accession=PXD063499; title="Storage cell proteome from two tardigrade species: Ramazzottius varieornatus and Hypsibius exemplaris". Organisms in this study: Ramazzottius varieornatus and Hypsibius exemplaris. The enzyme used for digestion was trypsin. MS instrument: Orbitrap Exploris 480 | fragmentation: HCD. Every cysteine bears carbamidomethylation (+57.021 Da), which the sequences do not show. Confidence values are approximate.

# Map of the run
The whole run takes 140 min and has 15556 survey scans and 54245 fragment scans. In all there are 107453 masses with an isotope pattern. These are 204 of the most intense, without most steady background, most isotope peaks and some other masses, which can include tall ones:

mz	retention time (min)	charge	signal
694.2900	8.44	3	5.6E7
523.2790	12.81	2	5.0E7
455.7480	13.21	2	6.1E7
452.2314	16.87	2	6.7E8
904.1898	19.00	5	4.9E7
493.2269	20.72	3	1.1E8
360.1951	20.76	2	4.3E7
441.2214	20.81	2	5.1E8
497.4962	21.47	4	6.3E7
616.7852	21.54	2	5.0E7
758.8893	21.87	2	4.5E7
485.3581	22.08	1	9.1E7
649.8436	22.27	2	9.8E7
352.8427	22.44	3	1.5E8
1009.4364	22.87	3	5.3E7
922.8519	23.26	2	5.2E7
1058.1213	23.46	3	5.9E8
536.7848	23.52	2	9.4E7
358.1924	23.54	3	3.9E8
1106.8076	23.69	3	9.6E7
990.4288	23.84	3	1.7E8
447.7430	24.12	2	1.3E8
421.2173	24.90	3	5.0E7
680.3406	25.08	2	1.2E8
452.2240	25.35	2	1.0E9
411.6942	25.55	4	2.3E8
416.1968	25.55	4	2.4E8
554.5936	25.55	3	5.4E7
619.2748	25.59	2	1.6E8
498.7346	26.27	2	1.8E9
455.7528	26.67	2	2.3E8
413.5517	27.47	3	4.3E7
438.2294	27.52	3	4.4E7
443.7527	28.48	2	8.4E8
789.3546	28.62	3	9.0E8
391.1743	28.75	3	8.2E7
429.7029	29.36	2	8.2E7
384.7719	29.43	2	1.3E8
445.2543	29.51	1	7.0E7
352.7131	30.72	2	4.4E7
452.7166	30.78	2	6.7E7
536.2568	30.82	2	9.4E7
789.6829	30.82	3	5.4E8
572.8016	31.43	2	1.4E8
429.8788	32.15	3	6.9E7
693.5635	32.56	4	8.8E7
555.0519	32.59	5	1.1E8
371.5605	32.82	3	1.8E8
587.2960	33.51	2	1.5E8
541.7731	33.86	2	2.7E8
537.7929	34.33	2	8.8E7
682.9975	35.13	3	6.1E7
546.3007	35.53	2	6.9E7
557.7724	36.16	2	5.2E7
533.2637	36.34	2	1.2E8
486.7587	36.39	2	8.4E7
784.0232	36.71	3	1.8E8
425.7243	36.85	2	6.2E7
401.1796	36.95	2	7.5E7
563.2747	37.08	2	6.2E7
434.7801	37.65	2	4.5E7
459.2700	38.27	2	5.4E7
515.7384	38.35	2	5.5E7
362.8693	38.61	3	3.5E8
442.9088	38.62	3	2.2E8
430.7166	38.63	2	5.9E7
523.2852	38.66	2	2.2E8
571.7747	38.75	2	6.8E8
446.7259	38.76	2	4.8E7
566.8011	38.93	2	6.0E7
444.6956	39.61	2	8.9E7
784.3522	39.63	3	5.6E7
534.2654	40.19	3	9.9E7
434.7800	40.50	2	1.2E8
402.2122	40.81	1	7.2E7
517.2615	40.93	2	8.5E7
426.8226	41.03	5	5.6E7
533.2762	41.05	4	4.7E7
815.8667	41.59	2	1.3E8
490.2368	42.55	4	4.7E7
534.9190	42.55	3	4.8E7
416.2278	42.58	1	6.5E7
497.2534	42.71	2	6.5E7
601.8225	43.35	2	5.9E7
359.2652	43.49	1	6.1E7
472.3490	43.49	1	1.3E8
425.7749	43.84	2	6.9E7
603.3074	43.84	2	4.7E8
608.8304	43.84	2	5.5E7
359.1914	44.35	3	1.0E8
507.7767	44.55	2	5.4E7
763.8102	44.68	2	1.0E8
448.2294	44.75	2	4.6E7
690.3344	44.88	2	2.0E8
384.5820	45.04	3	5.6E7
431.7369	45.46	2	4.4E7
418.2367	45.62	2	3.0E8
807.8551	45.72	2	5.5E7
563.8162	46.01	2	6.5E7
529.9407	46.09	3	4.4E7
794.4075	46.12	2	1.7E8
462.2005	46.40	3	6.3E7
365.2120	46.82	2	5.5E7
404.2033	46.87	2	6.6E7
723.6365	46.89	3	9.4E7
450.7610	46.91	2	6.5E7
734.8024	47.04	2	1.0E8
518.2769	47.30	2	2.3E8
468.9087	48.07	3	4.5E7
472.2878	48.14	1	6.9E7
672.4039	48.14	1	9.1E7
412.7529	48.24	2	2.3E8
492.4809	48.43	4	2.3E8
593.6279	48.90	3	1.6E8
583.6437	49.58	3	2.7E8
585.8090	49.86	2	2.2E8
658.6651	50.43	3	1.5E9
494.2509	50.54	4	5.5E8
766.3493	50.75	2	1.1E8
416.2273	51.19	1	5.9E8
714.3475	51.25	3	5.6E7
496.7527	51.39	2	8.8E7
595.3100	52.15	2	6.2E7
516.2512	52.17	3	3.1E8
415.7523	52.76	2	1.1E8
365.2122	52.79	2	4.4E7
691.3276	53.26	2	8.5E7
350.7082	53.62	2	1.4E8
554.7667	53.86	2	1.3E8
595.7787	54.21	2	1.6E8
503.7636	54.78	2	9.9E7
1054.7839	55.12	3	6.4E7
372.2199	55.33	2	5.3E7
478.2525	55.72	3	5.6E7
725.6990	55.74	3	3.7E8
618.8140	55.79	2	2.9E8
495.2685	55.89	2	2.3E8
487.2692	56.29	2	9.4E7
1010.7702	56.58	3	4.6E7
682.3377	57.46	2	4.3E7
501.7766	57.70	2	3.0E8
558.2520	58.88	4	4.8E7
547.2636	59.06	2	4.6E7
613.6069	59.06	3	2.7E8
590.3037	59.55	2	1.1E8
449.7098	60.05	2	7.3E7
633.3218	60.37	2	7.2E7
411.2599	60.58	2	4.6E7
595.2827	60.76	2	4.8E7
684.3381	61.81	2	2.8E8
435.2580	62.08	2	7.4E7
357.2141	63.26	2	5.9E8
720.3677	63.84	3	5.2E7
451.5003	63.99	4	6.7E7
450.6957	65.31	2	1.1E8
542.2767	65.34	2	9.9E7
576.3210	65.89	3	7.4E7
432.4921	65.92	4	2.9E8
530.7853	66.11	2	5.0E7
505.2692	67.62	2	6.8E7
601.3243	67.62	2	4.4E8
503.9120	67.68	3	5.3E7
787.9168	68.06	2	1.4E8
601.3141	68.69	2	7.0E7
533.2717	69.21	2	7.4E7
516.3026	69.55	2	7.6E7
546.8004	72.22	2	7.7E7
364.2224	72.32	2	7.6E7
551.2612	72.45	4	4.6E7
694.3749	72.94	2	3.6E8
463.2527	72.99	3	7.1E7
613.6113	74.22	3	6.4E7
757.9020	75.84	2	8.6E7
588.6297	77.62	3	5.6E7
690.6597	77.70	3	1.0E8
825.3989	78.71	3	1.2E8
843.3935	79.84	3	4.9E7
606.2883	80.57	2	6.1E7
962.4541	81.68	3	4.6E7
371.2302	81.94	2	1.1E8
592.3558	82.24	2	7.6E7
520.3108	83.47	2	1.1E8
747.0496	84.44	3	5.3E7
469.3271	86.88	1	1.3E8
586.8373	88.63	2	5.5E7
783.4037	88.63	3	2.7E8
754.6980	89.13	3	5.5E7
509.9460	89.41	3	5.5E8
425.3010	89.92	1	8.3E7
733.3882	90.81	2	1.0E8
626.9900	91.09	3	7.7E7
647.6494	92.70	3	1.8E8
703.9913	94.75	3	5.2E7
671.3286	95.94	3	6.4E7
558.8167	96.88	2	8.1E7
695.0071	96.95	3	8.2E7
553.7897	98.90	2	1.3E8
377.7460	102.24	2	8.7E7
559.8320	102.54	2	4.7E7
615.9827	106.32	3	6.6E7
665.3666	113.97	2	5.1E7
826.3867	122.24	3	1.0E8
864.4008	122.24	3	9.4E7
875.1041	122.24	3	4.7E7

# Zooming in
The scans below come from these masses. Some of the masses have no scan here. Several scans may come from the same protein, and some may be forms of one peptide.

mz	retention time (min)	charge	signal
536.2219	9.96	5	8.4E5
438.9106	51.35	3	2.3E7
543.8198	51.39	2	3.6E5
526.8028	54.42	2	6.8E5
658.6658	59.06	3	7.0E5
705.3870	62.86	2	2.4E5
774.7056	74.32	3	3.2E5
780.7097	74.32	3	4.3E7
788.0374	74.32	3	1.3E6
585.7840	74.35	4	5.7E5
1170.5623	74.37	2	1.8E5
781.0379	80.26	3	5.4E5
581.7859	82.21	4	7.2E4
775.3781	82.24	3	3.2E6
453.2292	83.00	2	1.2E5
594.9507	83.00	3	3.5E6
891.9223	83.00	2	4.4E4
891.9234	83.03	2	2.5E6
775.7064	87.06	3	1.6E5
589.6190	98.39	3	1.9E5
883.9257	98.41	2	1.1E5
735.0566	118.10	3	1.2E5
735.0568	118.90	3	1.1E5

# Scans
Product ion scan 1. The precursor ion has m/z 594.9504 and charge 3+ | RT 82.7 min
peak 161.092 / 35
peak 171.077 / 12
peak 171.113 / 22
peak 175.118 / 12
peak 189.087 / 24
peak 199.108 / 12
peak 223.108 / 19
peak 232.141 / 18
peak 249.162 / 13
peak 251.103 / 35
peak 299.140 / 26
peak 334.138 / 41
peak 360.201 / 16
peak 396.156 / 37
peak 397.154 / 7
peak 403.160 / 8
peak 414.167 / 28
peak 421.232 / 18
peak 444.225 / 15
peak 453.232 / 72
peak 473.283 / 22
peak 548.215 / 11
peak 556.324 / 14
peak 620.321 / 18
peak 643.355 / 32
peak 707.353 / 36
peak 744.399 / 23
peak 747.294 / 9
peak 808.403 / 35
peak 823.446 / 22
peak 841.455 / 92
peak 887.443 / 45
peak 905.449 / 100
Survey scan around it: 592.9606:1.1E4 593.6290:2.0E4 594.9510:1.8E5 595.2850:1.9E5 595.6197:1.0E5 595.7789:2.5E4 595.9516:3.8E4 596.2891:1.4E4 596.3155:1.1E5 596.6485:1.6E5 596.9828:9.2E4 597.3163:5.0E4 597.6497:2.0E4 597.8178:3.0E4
Peak identities:
905.45 y(8)
841.46 y(8)-CH4SO
453.23 y(8)++
887.44 y(8)-H2O
334.14 b(3)-H2O
396.16 YYS-H2O internal
707.35 y(6)
808.40 y(7)
251.10 YS internal
161.09 a(2)
643.36 y(6)-CH4SO
414.17 YYS internal
189.09 b(2)
744.40 y(7)-CH4SO
473.28 y(4)
171.11 PT-CO internal
223.11 YS-CO internal
232.14 y(2)
620.32 y(5)
421.23 y(8)-CH4SO++
360.20 y(3)
444.23 y(8)-H2O++
556.32 y(5)-CH4SO
199.11 PT internal
175.12 y(1)
171.08 b(2)-H2O
747.29 b(6)-H2O
Candidate: STYYSYLPTSM(+15.99)LQGR, confident, 99%

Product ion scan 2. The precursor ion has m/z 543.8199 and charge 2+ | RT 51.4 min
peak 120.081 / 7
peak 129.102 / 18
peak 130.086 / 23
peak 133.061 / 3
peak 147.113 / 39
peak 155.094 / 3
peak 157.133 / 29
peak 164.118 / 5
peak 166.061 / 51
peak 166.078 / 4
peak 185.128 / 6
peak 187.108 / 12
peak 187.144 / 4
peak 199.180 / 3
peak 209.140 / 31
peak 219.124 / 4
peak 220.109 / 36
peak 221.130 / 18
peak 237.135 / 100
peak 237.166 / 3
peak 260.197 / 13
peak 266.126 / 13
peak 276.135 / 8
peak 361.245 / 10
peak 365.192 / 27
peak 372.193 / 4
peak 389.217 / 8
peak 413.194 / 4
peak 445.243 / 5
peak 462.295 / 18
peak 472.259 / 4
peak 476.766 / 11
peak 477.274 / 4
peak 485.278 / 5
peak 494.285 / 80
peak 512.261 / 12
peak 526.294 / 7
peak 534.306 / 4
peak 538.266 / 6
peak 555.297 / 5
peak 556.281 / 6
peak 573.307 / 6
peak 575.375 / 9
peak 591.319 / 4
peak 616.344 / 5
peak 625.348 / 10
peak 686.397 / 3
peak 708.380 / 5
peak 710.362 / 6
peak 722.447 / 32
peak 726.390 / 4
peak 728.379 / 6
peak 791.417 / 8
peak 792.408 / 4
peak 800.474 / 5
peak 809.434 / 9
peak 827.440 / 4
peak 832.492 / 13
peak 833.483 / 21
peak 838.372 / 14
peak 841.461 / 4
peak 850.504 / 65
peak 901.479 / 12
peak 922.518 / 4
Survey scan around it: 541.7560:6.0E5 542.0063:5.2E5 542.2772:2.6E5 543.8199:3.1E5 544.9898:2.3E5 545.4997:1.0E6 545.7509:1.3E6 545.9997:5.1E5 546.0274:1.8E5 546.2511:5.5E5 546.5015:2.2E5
Peak identities:
237.14 b(2)
494.29 y(8)++
850.50 y(7)
147.11 y(1)
722.45 y(6)
209.14 a(2)
365.19 b(3)
130.09 y(1)-NH3
833.48 y(7)-NH3
462.30 y(4)
129.10 y(1)-H2O
266.13 HQ internal
260.20 y(2)
832.49 y(7)-H2O
512.26 b(4)
625.35 b(5)
361.25 y(3)
575.38 y(5)
809.43 b(7)-H2O
389.22 QFI internal
276.14 QF internal
120.08 immonium F
708.38 b(6)-H2O
485.28 y(8)-H2O++
827.44 b(7)
413.19 HQF internal
219.12 b(2)-H2O
922.52 b(8)-H2O
726.39 b(6)
Candidate: VHQFITTIK, confident, 99%

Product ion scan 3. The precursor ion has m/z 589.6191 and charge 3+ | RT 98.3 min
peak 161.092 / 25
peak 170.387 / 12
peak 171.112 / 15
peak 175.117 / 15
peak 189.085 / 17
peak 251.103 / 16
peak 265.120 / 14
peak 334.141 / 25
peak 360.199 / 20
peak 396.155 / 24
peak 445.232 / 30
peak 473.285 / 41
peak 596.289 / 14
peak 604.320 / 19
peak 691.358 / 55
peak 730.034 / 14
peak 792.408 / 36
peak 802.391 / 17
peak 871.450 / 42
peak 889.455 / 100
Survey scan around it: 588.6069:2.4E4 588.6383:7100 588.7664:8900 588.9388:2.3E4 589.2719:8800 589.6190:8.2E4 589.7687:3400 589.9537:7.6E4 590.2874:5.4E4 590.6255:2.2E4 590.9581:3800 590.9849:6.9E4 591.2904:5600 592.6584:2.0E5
Relative to scan 1, this peptide measures about 15.99 Da lighter. Recurring here: that scan's b(2), y(1), y(3) and y(4). Moved by the same mass, divided by the ion's charge: scan 1's y(5) to 604.32, y(6) to 691.36, y(7) to 792.41, y(8) to 889.46, y(8)++ to 445.23.
Peak identities:
889.46 y(8)
691.36 y(6)
871.45 y(8)-H2O
473.29 y(4)
792.41 y(7)
445.23 y(8)++
161.09 a(2)
334.14 b(3)-H2O
360.20 y(3)
604.32 y(5)
189.09 b(2)
251.10 YS internal
175.12 y(1)
265.12 TY internal
Candidate: STYYSYLPTSMLQGR, confident, 99%

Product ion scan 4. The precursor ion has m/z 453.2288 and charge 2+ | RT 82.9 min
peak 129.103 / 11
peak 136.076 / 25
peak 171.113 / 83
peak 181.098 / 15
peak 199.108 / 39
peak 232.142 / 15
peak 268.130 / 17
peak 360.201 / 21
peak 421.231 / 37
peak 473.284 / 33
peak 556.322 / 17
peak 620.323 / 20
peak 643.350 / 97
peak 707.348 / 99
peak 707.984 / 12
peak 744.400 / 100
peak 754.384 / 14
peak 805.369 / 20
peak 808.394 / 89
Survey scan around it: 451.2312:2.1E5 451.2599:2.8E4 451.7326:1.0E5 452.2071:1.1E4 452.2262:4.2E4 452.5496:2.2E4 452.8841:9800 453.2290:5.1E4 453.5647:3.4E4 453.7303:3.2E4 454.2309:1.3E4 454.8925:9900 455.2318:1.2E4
Against scan 1, this peptide measures about 877.39 Da lighter. The two peak together, so the shorter may have broken off the longer in the ion source. Recurring here: scan 1's y(2), y(3), y(4), y(5), y(6) and y(7).
Peak identities:
744.40 y(7)-CH4SO
707.35 y(6)
643.35 y(6)-CH4SO
808.39 y(7)
171.11 a(2)
199.11 b(2)
421.23 parent-CH4SO++
473.28 y(4)
360.20 y(3)
620.32 y(5)
556.32 y(5)-CH4SO
268.13 b(3)-H2O
181.10 b(2)-H2O
232.14 y(2)
Candidate: PTSM(+15.99)LQGR, confident, 99%

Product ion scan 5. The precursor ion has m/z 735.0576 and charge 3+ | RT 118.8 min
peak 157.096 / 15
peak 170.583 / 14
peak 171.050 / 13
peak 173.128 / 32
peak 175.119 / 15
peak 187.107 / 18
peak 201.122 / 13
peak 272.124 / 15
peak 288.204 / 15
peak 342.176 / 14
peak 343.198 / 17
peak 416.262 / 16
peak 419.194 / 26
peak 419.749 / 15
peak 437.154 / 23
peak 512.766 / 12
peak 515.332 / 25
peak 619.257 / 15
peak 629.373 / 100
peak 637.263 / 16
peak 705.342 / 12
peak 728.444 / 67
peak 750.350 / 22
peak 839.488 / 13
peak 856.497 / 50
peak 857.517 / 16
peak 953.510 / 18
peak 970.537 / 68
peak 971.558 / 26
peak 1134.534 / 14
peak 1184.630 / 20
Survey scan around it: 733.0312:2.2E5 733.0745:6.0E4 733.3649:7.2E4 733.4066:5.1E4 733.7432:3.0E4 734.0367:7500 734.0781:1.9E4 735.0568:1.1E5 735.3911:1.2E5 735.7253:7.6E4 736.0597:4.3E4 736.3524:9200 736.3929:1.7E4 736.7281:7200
Peak identities:
629.37 y(5)
970.54 y(8)
728.44 y(6)
856.50 y(7)
173.13 a(2)
419.19 b(3)
515.33 y(4)
750.35 b(6)
1184.63 y(10)
953.51 y(8)-NH3
637.26 b(5)
416.26 y(3)
619.26 b(5)-H2O
175.12 y(1)
157.10 GV internal
288.20 y(2)
272.12 GVD internal
342.18 VNQ internal
1134.53 b(10)
839.49 y(7)-NH3
201.12 b(2)
Candidate: SLW(+31.99)AM(+15.99)LLGVDVNQVNVQIR, probable, 90%

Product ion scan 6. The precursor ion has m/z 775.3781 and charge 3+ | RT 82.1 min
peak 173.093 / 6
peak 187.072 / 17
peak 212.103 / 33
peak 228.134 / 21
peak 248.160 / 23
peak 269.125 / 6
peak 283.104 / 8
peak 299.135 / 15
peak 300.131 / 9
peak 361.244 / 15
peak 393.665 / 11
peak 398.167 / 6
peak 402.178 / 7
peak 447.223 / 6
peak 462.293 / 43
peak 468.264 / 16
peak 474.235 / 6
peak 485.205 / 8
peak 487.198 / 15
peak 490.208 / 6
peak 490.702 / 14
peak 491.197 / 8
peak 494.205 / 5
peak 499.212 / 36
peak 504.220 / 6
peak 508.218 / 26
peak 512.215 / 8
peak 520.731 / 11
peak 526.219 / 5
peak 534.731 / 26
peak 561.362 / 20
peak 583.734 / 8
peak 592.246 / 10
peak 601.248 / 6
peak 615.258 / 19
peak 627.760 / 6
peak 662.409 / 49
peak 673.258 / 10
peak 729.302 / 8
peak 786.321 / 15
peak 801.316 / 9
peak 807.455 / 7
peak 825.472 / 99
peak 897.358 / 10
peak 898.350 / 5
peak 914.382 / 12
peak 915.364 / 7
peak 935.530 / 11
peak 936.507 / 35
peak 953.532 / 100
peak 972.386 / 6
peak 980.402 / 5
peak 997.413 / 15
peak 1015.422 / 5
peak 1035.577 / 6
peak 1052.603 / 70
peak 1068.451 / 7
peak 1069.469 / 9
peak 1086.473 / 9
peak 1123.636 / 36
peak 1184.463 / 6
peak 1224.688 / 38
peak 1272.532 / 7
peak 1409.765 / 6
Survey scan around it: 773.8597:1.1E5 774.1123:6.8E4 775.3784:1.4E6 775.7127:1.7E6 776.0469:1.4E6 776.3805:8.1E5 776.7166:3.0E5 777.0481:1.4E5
Peak identities:
953.53 y(8)
825.47 y(7)
1052.60 y(9)
662.41 y(6)
462.29 y(4)
1224.69 y(11)
1123.64 y(10)
936.51 y(8)-NH3
212.10 PN internal
248.16 y(2)
228.13 VQ internal
561.36 y(5)
615.26 PNSGMQ internal
187.07 b(2)
468.26 y(8)-H2O++
361.24 y(3)
299.14 PNS internal
487.20 PNSGM internal
935.53 y(8)-H2O
897.36 b(9)-H2O
673.26 b(7)
300.13 QNG internal
801.32 b(8)
485.21 b(5)
807.46 y(7)-H2O
915.36 b(9)
1272.53 b(13)
398.17 b(4)
173.09 TA internal
1409.77 y(13)
1035.58 y(9)-NH3
1184.46 b(12)-NH3
972.39 b(10)
Candidate: DAPNSGMQNGQTAVQYTVTLTK, confident, 99%

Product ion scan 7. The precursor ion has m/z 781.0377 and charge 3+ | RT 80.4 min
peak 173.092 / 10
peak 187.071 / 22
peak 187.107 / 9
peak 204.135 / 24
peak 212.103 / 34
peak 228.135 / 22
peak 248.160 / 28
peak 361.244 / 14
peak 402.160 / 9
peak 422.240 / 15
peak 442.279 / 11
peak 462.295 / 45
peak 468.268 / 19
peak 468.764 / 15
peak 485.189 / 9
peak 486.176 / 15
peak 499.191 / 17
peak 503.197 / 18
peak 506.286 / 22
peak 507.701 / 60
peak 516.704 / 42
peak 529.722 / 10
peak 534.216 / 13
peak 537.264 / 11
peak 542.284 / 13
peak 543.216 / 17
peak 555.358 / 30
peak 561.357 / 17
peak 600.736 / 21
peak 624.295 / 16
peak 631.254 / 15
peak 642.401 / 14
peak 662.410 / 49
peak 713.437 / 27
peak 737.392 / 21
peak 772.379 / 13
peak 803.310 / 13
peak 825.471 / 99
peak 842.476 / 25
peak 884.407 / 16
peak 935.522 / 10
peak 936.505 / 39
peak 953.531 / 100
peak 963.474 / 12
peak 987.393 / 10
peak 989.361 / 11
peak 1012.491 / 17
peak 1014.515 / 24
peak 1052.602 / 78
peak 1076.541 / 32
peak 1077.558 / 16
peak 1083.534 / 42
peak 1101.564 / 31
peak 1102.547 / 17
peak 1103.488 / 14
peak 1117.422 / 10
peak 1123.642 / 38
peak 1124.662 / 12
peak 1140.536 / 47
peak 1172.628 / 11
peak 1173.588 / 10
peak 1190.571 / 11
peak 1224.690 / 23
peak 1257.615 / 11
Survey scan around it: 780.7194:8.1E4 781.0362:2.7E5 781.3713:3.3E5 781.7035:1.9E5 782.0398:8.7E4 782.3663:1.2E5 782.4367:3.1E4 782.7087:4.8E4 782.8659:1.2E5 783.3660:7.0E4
Compared with scan 6, the neutral mass is about 16.98 Da heavier. Shared peaks include scan 6's y(4), y(5), y(6), y(7), y(8), y(9), y(10) and y(11). Moved by the same mass: that scan's b(10) to 989.36.
Peak identities:
953.53 y(8)
825.47 y(7)
1052.60 y(9)
662.41 y(6)
462.30 y(4)
936.51 y(8)-NH3
1123.64 y(10)
212.10 PN internal
248.16 y(2)
1224.69 y(11)
228.14 VQ internal
187.07 b(2)
468.27 y(8)-H2O++
561.36 y(5)
631.25 PNSGM(+15.99)Q internal
361.24 y(3)
963.47 y(18)-H2O++
989.36 b(10)
1117.42 b(11)
935.52 y(8)-H2O
173.09 TA internal
402.16 N(+0.98)GQT internal
Candidate: DAPNSGM(+15.99)QN(+0.98)GQTAVQYTVTLTK, likely, 65% or DAPN(+0.98)SGM(+15.99)QNGQTAVQYTVTLTK, unlikely, 25% or DAPNSGM(+15.99)Q(+0.98)NGQTAVQYTVTLTK, unlikely, 5%
These differ only in where the modification sits.

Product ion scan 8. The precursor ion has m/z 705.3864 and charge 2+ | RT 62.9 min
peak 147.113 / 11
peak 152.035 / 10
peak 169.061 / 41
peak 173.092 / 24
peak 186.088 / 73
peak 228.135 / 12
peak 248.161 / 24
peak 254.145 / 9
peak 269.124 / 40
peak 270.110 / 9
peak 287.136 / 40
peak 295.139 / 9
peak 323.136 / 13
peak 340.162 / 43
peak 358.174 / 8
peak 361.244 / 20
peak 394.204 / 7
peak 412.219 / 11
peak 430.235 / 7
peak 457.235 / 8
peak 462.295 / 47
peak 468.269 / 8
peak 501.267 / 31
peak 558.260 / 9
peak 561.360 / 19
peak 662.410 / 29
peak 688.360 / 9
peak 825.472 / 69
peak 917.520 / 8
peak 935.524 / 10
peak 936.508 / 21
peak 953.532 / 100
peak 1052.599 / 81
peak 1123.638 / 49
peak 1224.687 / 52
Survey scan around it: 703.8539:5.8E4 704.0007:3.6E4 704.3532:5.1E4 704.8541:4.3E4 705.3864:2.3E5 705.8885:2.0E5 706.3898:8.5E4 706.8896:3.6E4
Against scan 6, this peptide measures about 914.35 Da lighter. The peaks in common include that scan's y(4), y(5), y(6), y(7), y(8), y(9), y(10) and y(11). Moved by the same mass: that scan's b(13) to 358.17 (b(4) here).
Peak identities:
953.53 y(8)
1052.60 y(9)
186.09 b(2)
825.47 y(7)
1224.69 y(11)
1123.64 y(10)
462.30 y(4)
340.16 b(4)-H2O
169.06 b(2)-NH3
287.14 b(3)
269.12 b(3)-H2O
662.41 y(6)
173.09 TA internal
248.16 y(2)
936.51 y(8)-NH3
361.24 y(3)
561.36 y(5)
228.14 VQ internal
147.11 y(1)
935.52 y(8)-H2O
270.11 b(3)-NH3
358.17 b(4)
468.27 y(8)-H2O++
457.24 b(5)
Candidate: GQTAVQYTVTLTK, confident, 99%

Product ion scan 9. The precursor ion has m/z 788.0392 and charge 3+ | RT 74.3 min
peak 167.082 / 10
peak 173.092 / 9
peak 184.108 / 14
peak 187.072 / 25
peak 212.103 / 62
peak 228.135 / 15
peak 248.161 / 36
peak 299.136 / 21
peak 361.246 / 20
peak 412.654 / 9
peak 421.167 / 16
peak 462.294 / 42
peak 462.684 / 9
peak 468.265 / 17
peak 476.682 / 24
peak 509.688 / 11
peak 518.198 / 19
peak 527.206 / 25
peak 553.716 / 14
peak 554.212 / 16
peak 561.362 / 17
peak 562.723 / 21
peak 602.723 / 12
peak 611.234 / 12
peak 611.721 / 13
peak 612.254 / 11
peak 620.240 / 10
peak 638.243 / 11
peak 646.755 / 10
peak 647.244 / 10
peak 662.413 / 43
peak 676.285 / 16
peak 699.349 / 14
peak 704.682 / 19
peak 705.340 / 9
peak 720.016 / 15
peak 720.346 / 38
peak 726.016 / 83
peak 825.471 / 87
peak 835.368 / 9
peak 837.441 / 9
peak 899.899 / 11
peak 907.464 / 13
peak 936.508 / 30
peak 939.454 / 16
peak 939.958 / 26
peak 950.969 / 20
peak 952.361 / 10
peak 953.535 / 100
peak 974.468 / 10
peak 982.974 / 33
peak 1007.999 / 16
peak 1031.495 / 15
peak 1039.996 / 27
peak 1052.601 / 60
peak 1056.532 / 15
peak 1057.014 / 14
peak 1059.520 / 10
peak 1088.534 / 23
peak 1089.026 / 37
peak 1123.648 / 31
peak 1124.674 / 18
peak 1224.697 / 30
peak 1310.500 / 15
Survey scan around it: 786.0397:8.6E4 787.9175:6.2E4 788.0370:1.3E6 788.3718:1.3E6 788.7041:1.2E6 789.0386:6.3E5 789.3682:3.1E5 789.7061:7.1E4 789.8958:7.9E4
Peak identities: none made
Candidate: unidentified

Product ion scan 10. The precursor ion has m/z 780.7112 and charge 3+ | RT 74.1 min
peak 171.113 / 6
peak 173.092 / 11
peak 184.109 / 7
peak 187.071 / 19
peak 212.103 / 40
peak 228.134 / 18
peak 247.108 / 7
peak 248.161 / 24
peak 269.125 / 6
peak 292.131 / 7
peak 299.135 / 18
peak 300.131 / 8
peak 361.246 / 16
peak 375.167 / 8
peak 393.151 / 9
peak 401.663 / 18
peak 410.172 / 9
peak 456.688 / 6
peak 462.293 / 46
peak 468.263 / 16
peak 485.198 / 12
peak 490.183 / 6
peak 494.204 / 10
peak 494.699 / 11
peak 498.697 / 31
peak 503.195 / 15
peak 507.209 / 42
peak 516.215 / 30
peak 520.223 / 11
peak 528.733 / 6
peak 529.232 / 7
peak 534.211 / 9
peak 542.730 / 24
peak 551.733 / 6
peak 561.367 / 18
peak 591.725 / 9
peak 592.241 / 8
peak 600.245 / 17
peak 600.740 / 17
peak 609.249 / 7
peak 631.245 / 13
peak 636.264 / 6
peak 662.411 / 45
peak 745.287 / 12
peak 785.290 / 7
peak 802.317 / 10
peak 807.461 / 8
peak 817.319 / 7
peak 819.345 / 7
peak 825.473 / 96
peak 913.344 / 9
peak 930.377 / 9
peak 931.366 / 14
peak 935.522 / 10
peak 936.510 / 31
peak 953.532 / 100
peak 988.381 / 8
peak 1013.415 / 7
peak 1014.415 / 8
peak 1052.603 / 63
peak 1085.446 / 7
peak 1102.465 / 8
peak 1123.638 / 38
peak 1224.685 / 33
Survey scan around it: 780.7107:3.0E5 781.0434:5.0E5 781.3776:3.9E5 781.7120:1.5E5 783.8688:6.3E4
Compared with scan 6, the neutral mass is about 16.00 Da heavier. The peaks in common include that scan's y(4), y(5), y(6), y(7), y(8), y(9), y(10) and y(11). Moved by the same mass: that scan's b(8) to 817.32, b(9) to 931.37, b(10) to 988.38.
Peak identities:
953.53 y(8)
825.47 y(7)
1052.60 y(9)
462.29 y(4)
662.41 y(6)
212.10 PN internal
1123.64 y(10)
1224.69 y(11)
936.51 y(8)-NH3
248.16 y(2)
187.07 b(2)
561.37 y(5)
228.13 VQ internal
299.14 PNS internal
361.25 y(3)
468.26 y(8)-H2O++
503.20 PNSGM(+15.99) internal
931.37 b(9)
485.20 b(5)
173.09 TA internal
935.52 y(8)-H2O
913.34 b(9)-H2O
988.38 b(10)
807.46 y(7)-H2O
300.13 QNG internal
184.11 PN-CO internal
292.13 QY internal
817.32 b(8)
171.11 AV internal
Candidate: DAPNSGM(+15.99)QNGQTAVQYTVTLTK, confident, 99%

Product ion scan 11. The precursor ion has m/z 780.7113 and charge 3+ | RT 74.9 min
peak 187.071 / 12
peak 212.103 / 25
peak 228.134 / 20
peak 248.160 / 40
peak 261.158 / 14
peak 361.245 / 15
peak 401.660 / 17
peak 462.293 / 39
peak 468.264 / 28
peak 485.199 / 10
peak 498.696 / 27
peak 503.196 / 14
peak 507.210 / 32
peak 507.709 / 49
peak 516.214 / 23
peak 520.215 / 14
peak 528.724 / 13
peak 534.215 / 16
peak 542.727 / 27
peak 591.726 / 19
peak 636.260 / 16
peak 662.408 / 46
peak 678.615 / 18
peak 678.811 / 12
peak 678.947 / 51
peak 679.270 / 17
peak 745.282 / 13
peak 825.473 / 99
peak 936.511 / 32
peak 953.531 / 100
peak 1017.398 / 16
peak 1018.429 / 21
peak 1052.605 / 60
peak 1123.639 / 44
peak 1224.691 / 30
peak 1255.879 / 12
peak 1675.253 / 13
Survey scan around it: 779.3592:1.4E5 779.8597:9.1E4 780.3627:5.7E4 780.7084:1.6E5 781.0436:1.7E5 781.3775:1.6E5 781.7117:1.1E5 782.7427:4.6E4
The same precursor as scan 10. Shared peaks include scan 10's y(3), y(4), y(6), y(7), y(8), y(9), y(10) and y(11).
Peak identities:
953.53 y(8)
825.47 y(7)
1052.61 y(9)
662.41 y(6)
1123.64 y(10)
248.16 y(2)
462.29 y(4)
936.51 y(8)-NH3
1224.69 y(11)
468.26 y(8)-H2O++
212.10 PN internal
228.13 VQ internal
361.25 y(3)
503.20 PNSGM(+15.99) internal
187.07 b(2)
485.20 b(5)
Candidate: DAPNSGM(+15.99)QNGQTAVQYTVTLTK, confident, 99%

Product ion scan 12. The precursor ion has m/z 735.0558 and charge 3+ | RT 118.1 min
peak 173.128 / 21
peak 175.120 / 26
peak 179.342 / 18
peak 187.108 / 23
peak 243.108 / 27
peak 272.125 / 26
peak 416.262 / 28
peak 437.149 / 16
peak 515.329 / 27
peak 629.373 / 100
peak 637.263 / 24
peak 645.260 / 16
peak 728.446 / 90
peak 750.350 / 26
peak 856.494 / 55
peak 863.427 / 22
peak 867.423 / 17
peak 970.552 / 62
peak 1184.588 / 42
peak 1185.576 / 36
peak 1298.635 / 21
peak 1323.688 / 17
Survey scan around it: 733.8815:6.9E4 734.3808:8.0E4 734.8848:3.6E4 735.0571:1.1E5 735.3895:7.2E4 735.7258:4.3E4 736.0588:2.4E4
The same precursor as scan 5. Recurring here: scan 5's b(6), y(1), y(3), y(4), y(5), y(6), y(7) and y(8).
Peak identities:
629.37 y(5)
728.45 y(6)
970.55 y(8)
856.49 y(7)
416.26 y(3)
515.33 y(4)
243.11 NQ internal
750.35 b(6)
175.12 y(1)
272.13 GVD internal
637.26 b(5)
863.43 b(7)
173.13 a(2)
1323.69 y(12)-NH3
437.15 W(+31.99)AM(+15.99) internal
Candidate: SLW(+31.99)AM(+15.99)LLGVDVNQVNVQIR, probable, 85% or other, unlikely, 15%

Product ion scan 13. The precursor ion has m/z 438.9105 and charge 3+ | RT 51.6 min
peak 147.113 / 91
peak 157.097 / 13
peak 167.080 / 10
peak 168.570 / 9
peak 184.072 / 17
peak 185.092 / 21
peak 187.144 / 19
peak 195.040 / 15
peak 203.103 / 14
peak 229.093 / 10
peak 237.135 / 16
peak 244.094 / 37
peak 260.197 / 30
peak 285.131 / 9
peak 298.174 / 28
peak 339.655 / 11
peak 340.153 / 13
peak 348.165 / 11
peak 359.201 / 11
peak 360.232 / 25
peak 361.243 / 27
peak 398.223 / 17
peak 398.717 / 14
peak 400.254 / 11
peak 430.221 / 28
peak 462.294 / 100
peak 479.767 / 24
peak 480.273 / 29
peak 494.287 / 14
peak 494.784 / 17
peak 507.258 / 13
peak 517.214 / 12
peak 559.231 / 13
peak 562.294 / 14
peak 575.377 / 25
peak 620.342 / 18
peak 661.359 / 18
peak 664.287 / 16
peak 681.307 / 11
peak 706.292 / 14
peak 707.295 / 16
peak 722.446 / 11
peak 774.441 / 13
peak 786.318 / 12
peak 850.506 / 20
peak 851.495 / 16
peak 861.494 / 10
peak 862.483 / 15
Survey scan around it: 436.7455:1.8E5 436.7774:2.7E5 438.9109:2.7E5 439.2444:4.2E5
Against scan 2, the neutral mass is about 228.08 Da heavier. Recurring here: scan 2's y(1), y(2), y(3), y(4), y(5), y(6), y(7) and y(8)++.
Peak identities:
462.29 y(4)
147.11 y(1)
260.20 y(2)
361.24 y(3)
575.38 y(5)
850.51 y(7)
494.29 y(8)++
722.45 y(6)
229.09 b(2)
Candidate: NNVHQFITTIK, confident, 99%

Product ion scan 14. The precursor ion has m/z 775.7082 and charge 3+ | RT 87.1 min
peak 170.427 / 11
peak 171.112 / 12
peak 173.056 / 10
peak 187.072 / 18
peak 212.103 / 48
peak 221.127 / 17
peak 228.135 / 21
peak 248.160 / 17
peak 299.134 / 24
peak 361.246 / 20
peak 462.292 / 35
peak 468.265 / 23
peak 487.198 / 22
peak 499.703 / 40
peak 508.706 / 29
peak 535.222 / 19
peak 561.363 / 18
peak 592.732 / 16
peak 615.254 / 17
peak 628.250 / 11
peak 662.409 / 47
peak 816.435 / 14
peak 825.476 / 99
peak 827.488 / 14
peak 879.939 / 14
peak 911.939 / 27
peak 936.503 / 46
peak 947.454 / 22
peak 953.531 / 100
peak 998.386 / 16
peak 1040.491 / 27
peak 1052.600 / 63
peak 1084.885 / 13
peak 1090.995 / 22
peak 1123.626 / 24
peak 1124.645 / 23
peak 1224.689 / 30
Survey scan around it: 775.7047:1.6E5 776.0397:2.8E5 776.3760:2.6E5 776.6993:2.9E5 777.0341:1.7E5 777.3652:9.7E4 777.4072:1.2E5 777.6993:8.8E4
Relative to scan 6, the neutral mass is about 0.99 Da heavier. The peaks in common include that scan's y(4), y(5), y(6), y(7), y(8), y(9), y(10) and y(11).
Peak identities:
953.53 y(8)
825.48 y(7)
1052.60 y(9)
212.10 PN internal
662.41 y(6)
936.50 y(8)-NH3
462.29 y(4)
1224.69 y(11)
299.13 PNS internal
1123.63 y(10)
468.27 y(8)-H2O++
487.20 PNSGM internal
228.14 VQ internal
361.25 y(3)
561.36 y(5)
187.07 b(2)
615.25 PNSGMQ internal
248.16 y(2)
171.11 AV internal
173.06 N(+0.98)G internal
Candidate: DAPNSGMQN(+0.98)GQTAVQYTVTLTK, likely, 65% or DAPN(+0.98)SGMQNGQTAVQYTVTLTK, unlikely, 15% or other, unlikely, 20%

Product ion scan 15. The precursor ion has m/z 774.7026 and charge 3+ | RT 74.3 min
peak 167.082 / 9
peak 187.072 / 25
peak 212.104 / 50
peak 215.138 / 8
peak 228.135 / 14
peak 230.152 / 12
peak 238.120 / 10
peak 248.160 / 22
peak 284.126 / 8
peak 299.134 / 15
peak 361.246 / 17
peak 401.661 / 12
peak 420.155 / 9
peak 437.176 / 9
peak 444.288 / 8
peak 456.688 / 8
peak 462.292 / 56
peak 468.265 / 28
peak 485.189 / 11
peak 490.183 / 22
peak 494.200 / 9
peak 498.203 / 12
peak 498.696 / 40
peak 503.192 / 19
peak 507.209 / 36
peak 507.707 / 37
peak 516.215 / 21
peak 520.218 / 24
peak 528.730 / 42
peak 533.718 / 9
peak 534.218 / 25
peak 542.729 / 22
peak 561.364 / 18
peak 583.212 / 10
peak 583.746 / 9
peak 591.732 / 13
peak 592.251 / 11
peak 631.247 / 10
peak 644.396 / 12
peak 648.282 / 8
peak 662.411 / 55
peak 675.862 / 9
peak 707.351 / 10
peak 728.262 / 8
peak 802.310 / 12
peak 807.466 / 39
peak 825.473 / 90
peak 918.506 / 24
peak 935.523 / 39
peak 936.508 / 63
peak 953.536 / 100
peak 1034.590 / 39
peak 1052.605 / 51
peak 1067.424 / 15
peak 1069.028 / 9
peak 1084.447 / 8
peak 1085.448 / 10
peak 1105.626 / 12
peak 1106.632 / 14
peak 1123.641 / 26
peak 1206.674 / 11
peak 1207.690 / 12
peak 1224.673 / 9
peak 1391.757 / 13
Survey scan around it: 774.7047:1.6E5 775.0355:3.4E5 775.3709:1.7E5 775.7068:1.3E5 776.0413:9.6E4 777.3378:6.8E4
Peak identities: none made
Candidate: unassigned

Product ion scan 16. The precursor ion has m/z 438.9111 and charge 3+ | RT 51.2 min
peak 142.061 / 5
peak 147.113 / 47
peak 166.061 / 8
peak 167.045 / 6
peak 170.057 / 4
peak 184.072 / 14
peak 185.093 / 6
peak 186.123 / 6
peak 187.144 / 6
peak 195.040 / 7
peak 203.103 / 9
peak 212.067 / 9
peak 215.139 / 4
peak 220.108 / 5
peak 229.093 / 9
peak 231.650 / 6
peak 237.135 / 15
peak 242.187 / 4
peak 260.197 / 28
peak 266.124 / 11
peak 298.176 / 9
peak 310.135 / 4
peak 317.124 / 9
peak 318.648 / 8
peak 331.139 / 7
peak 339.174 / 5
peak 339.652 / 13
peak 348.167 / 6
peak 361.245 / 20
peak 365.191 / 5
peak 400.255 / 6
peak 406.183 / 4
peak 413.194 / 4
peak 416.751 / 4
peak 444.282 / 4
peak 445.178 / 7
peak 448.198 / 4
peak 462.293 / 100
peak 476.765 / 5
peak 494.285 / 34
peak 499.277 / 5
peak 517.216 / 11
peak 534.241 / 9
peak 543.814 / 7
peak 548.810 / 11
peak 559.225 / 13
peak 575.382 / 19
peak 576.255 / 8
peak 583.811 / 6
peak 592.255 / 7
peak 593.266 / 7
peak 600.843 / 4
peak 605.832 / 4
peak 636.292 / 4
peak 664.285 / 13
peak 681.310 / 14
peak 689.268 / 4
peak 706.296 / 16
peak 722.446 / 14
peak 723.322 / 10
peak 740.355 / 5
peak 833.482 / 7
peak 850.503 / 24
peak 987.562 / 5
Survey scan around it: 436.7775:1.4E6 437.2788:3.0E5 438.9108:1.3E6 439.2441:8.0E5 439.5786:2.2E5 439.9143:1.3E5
The same precursor as scan 13 and at about the same time. The peaks in common include scan 13's y(1), y(2), y(3), y(4), y(5), y(6), y(7) and y(8)++.
Peak identities:
462.29 y(4)
147.11 y(1)
494.29 y(8)++
260.20 y(2)
850.50 y(7)
361.25 y(3)
575.38 y(5)
237.14 VH internal
722.45 y(6)
266.12 HQ internal
723.32 b(6)-NH3
212.07 b(2)-NH3
229.09 b(2)
203.10 TT internal
576.26 b(5)-NH3
833.48 y(7)-NH3
543.81 y(9)++
231.65 y(4)++
187.14 IT-CO internal
185.09 TT-H2O internal
987.56 y(8)
740.36 b(6)
365.19 VHQ internal
413.19 HQF internal
215.14 IT internal
600.84 y(10)++
416.75 y(7)-H2O++
444.28 y(4)-H2O
242.19 y(2)-H2O
448.20 b(4)-NH3
Candidate: NNVHQFITTIK, confident, 99%

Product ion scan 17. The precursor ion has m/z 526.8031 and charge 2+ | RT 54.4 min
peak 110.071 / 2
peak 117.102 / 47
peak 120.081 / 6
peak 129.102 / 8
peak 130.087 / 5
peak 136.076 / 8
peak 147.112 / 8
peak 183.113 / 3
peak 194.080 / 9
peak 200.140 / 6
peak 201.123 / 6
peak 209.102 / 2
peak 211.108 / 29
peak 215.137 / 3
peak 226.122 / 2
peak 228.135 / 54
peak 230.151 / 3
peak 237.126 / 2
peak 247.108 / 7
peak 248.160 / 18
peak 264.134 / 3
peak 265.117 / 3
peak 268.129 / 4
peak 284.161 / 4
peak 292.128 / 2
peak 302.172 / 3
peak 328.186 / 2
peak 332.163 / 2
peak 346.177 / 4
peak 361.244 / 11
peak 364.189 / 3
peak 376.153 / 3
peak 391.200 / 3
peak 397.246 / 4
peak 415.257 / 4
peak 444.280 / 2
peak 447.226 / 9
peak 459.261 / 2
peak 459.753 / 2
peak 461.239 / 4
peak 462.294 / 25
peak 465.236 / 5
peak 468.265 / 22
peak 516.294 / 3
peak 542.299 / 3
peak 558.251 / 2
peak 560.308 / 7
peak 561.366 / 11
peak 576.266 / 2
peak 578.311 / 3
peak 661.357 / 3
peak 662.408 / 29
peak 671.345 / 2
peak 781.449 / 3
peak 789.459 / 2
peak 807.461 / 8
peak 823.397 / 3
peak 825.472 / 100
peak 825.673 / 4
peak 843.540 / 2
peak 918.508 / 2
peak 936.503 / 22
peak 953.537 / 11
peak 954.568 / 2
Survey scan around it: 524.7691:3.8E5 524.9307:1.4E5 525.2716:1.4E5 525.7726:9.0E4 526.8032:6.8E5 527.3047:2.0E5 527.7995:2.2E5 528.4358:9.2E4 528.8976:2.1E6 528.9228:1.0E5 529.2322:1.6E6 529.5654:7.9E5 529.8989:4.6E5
Against scan 8, the neutral mass is about 357.17 Da lighter. Shared peaks include that scan's y(1), y(2), y(3), y(4), y(5), y(6), y(7) and y(8).
Peak identities:
825.47 y(7)
228.14 b(2)
662.41 y(6)
211.11 b(2)-NH3
462.29 y(4)
468.27 y(8)-H2O++
936.50 y(8)-NH3
248.16 y(2)
561.37 y(5)
953.54 y(8)
361.24 y(3)
147.11 y(1)
136.08 immonium Y
807.46 y(7)-H2O
129.10 y(1)-H2O
247.11 YT-H2O internal
201.12 TV internal
200.14 a(2)
465.24 YTVT internal
130.09 y(1)-NH3
346.18 YTV-H2O internal
415.26 TVTL internal
284.16 TVT-H2O internal
215.14 TL internal
364.19 YTV internal
230.15 y(2)-H2O
264.13 QY-CO internal
265.12 YT internal
183.11 TV-H2O internal
391.20 b(3)
302.17 TVT internal
444.28 y(4)-H2O
292.13 QY internal
Candidate: VQYTVTLTK, confident, 99%

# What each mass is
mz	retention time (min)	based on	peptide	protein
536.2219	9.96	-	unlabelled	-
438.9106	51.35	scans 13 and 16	NNVHQFITTIK	SEA domain-containing protein (A0A1D1VXD7)
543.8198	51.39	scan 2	VHQFITTIK	SEA domain-containing protein (A0A1D1VXD7)
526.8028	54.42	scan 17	VQYTVTLTK	SEA domain-containing protein (A0A1D1VXD7)
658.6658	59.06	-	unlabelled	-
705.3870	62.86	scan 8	GQTAVQYTVTLTK	SEA domain-containing protein (A0A1D1VXD7)
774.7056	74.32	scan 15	unlabelled	-
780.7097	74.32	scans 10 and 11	DAPNSGM(+15.99)QNGQTAVQYTVTLTK	SEA domain-containing protein (A0A1D1VXD7)
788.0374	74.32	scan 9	unlabelled	-
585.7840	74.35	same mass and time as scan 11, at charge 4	DAPNSGM(+15.99)QNGQTAVQYTVTLTK	SEA domain-containing protein (A0A1D1VXD7)
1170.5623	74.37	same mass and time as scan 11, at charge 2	DAPNSGM(+15.99)QNGQTAVQYTVTLTK	SEA domain-containing protein (A0A1D1VXD7)
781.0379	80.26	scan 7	DAPNSGM(+15.99)QN(+0.98)GQTAVQYTVTLTK (site uncertain)	SEA domain-containing protein (A0A1D1VXD7)
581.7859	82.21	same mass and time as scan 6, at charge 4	DAPNSGMQNGQTAVQYTVTLTK	SEA domain-containing protein (A0A1D1VXD7)
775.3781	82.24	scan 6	DAPNSGMQNGQTAVQYTVTLTK	SEA domain-containing protein (A0A1D1VXD7)
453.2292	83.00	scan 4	PTSM(+15.99)LQGR	SEA domain-containing protein (A0A1D1VXD7)
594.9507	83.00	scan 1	STYYSYLPTSM(+15.99)LQGR	SEA domain-containing protein (A0A1D1VXD7)
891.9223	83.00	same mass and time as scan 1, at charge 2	STYYSYLPTSM(+15.99)LQGR	SEA domain-containing protein (A0A1D1VXD7)
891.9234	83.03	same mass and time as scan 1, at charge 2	STYYSYLPTSM(+15.99)LQGR	SEA domain-containing protein (A0A1D1VXD7)
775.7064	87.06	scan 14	DAPNSGMQN(+0.98)GQTAVQYTVTLTK (uncertain)	SEA domain-containing protein (A0A1D1VXD7), if the peptide is right
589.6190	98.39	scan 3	STYYSYLPTSMLQGR	SEA domain-containing protein (A0A1D1VXD7)
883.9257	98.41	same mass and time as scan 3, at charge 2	STYYSYLPTSMLQGR	SEA domain-containing protein (A0A1D1VXD7)
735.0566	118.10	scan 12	SLW(+31.99)AM(+15.99)LLGVDVNQVNVQIR	SEA domain-containing protein (A0A1D1VXD7)
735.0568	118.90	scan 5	SLW(+31.99)AM(+15.99)LLGVDVNQVNVQIR	SEA domain-containing protein (A0A1D1VXD7)

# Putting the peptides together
- Scans 1, 2, 3, 4, 5, 6, 7, 8, 10, 11, 12, 13, 16 and 17: 8 peptides of SEA domain-containing protein (RvY_16129-2, A0A1D1VXD7). These scans cover residues 700-710, 859-899 and 912-926 of its 931 residues. Scan 14 may belong here too.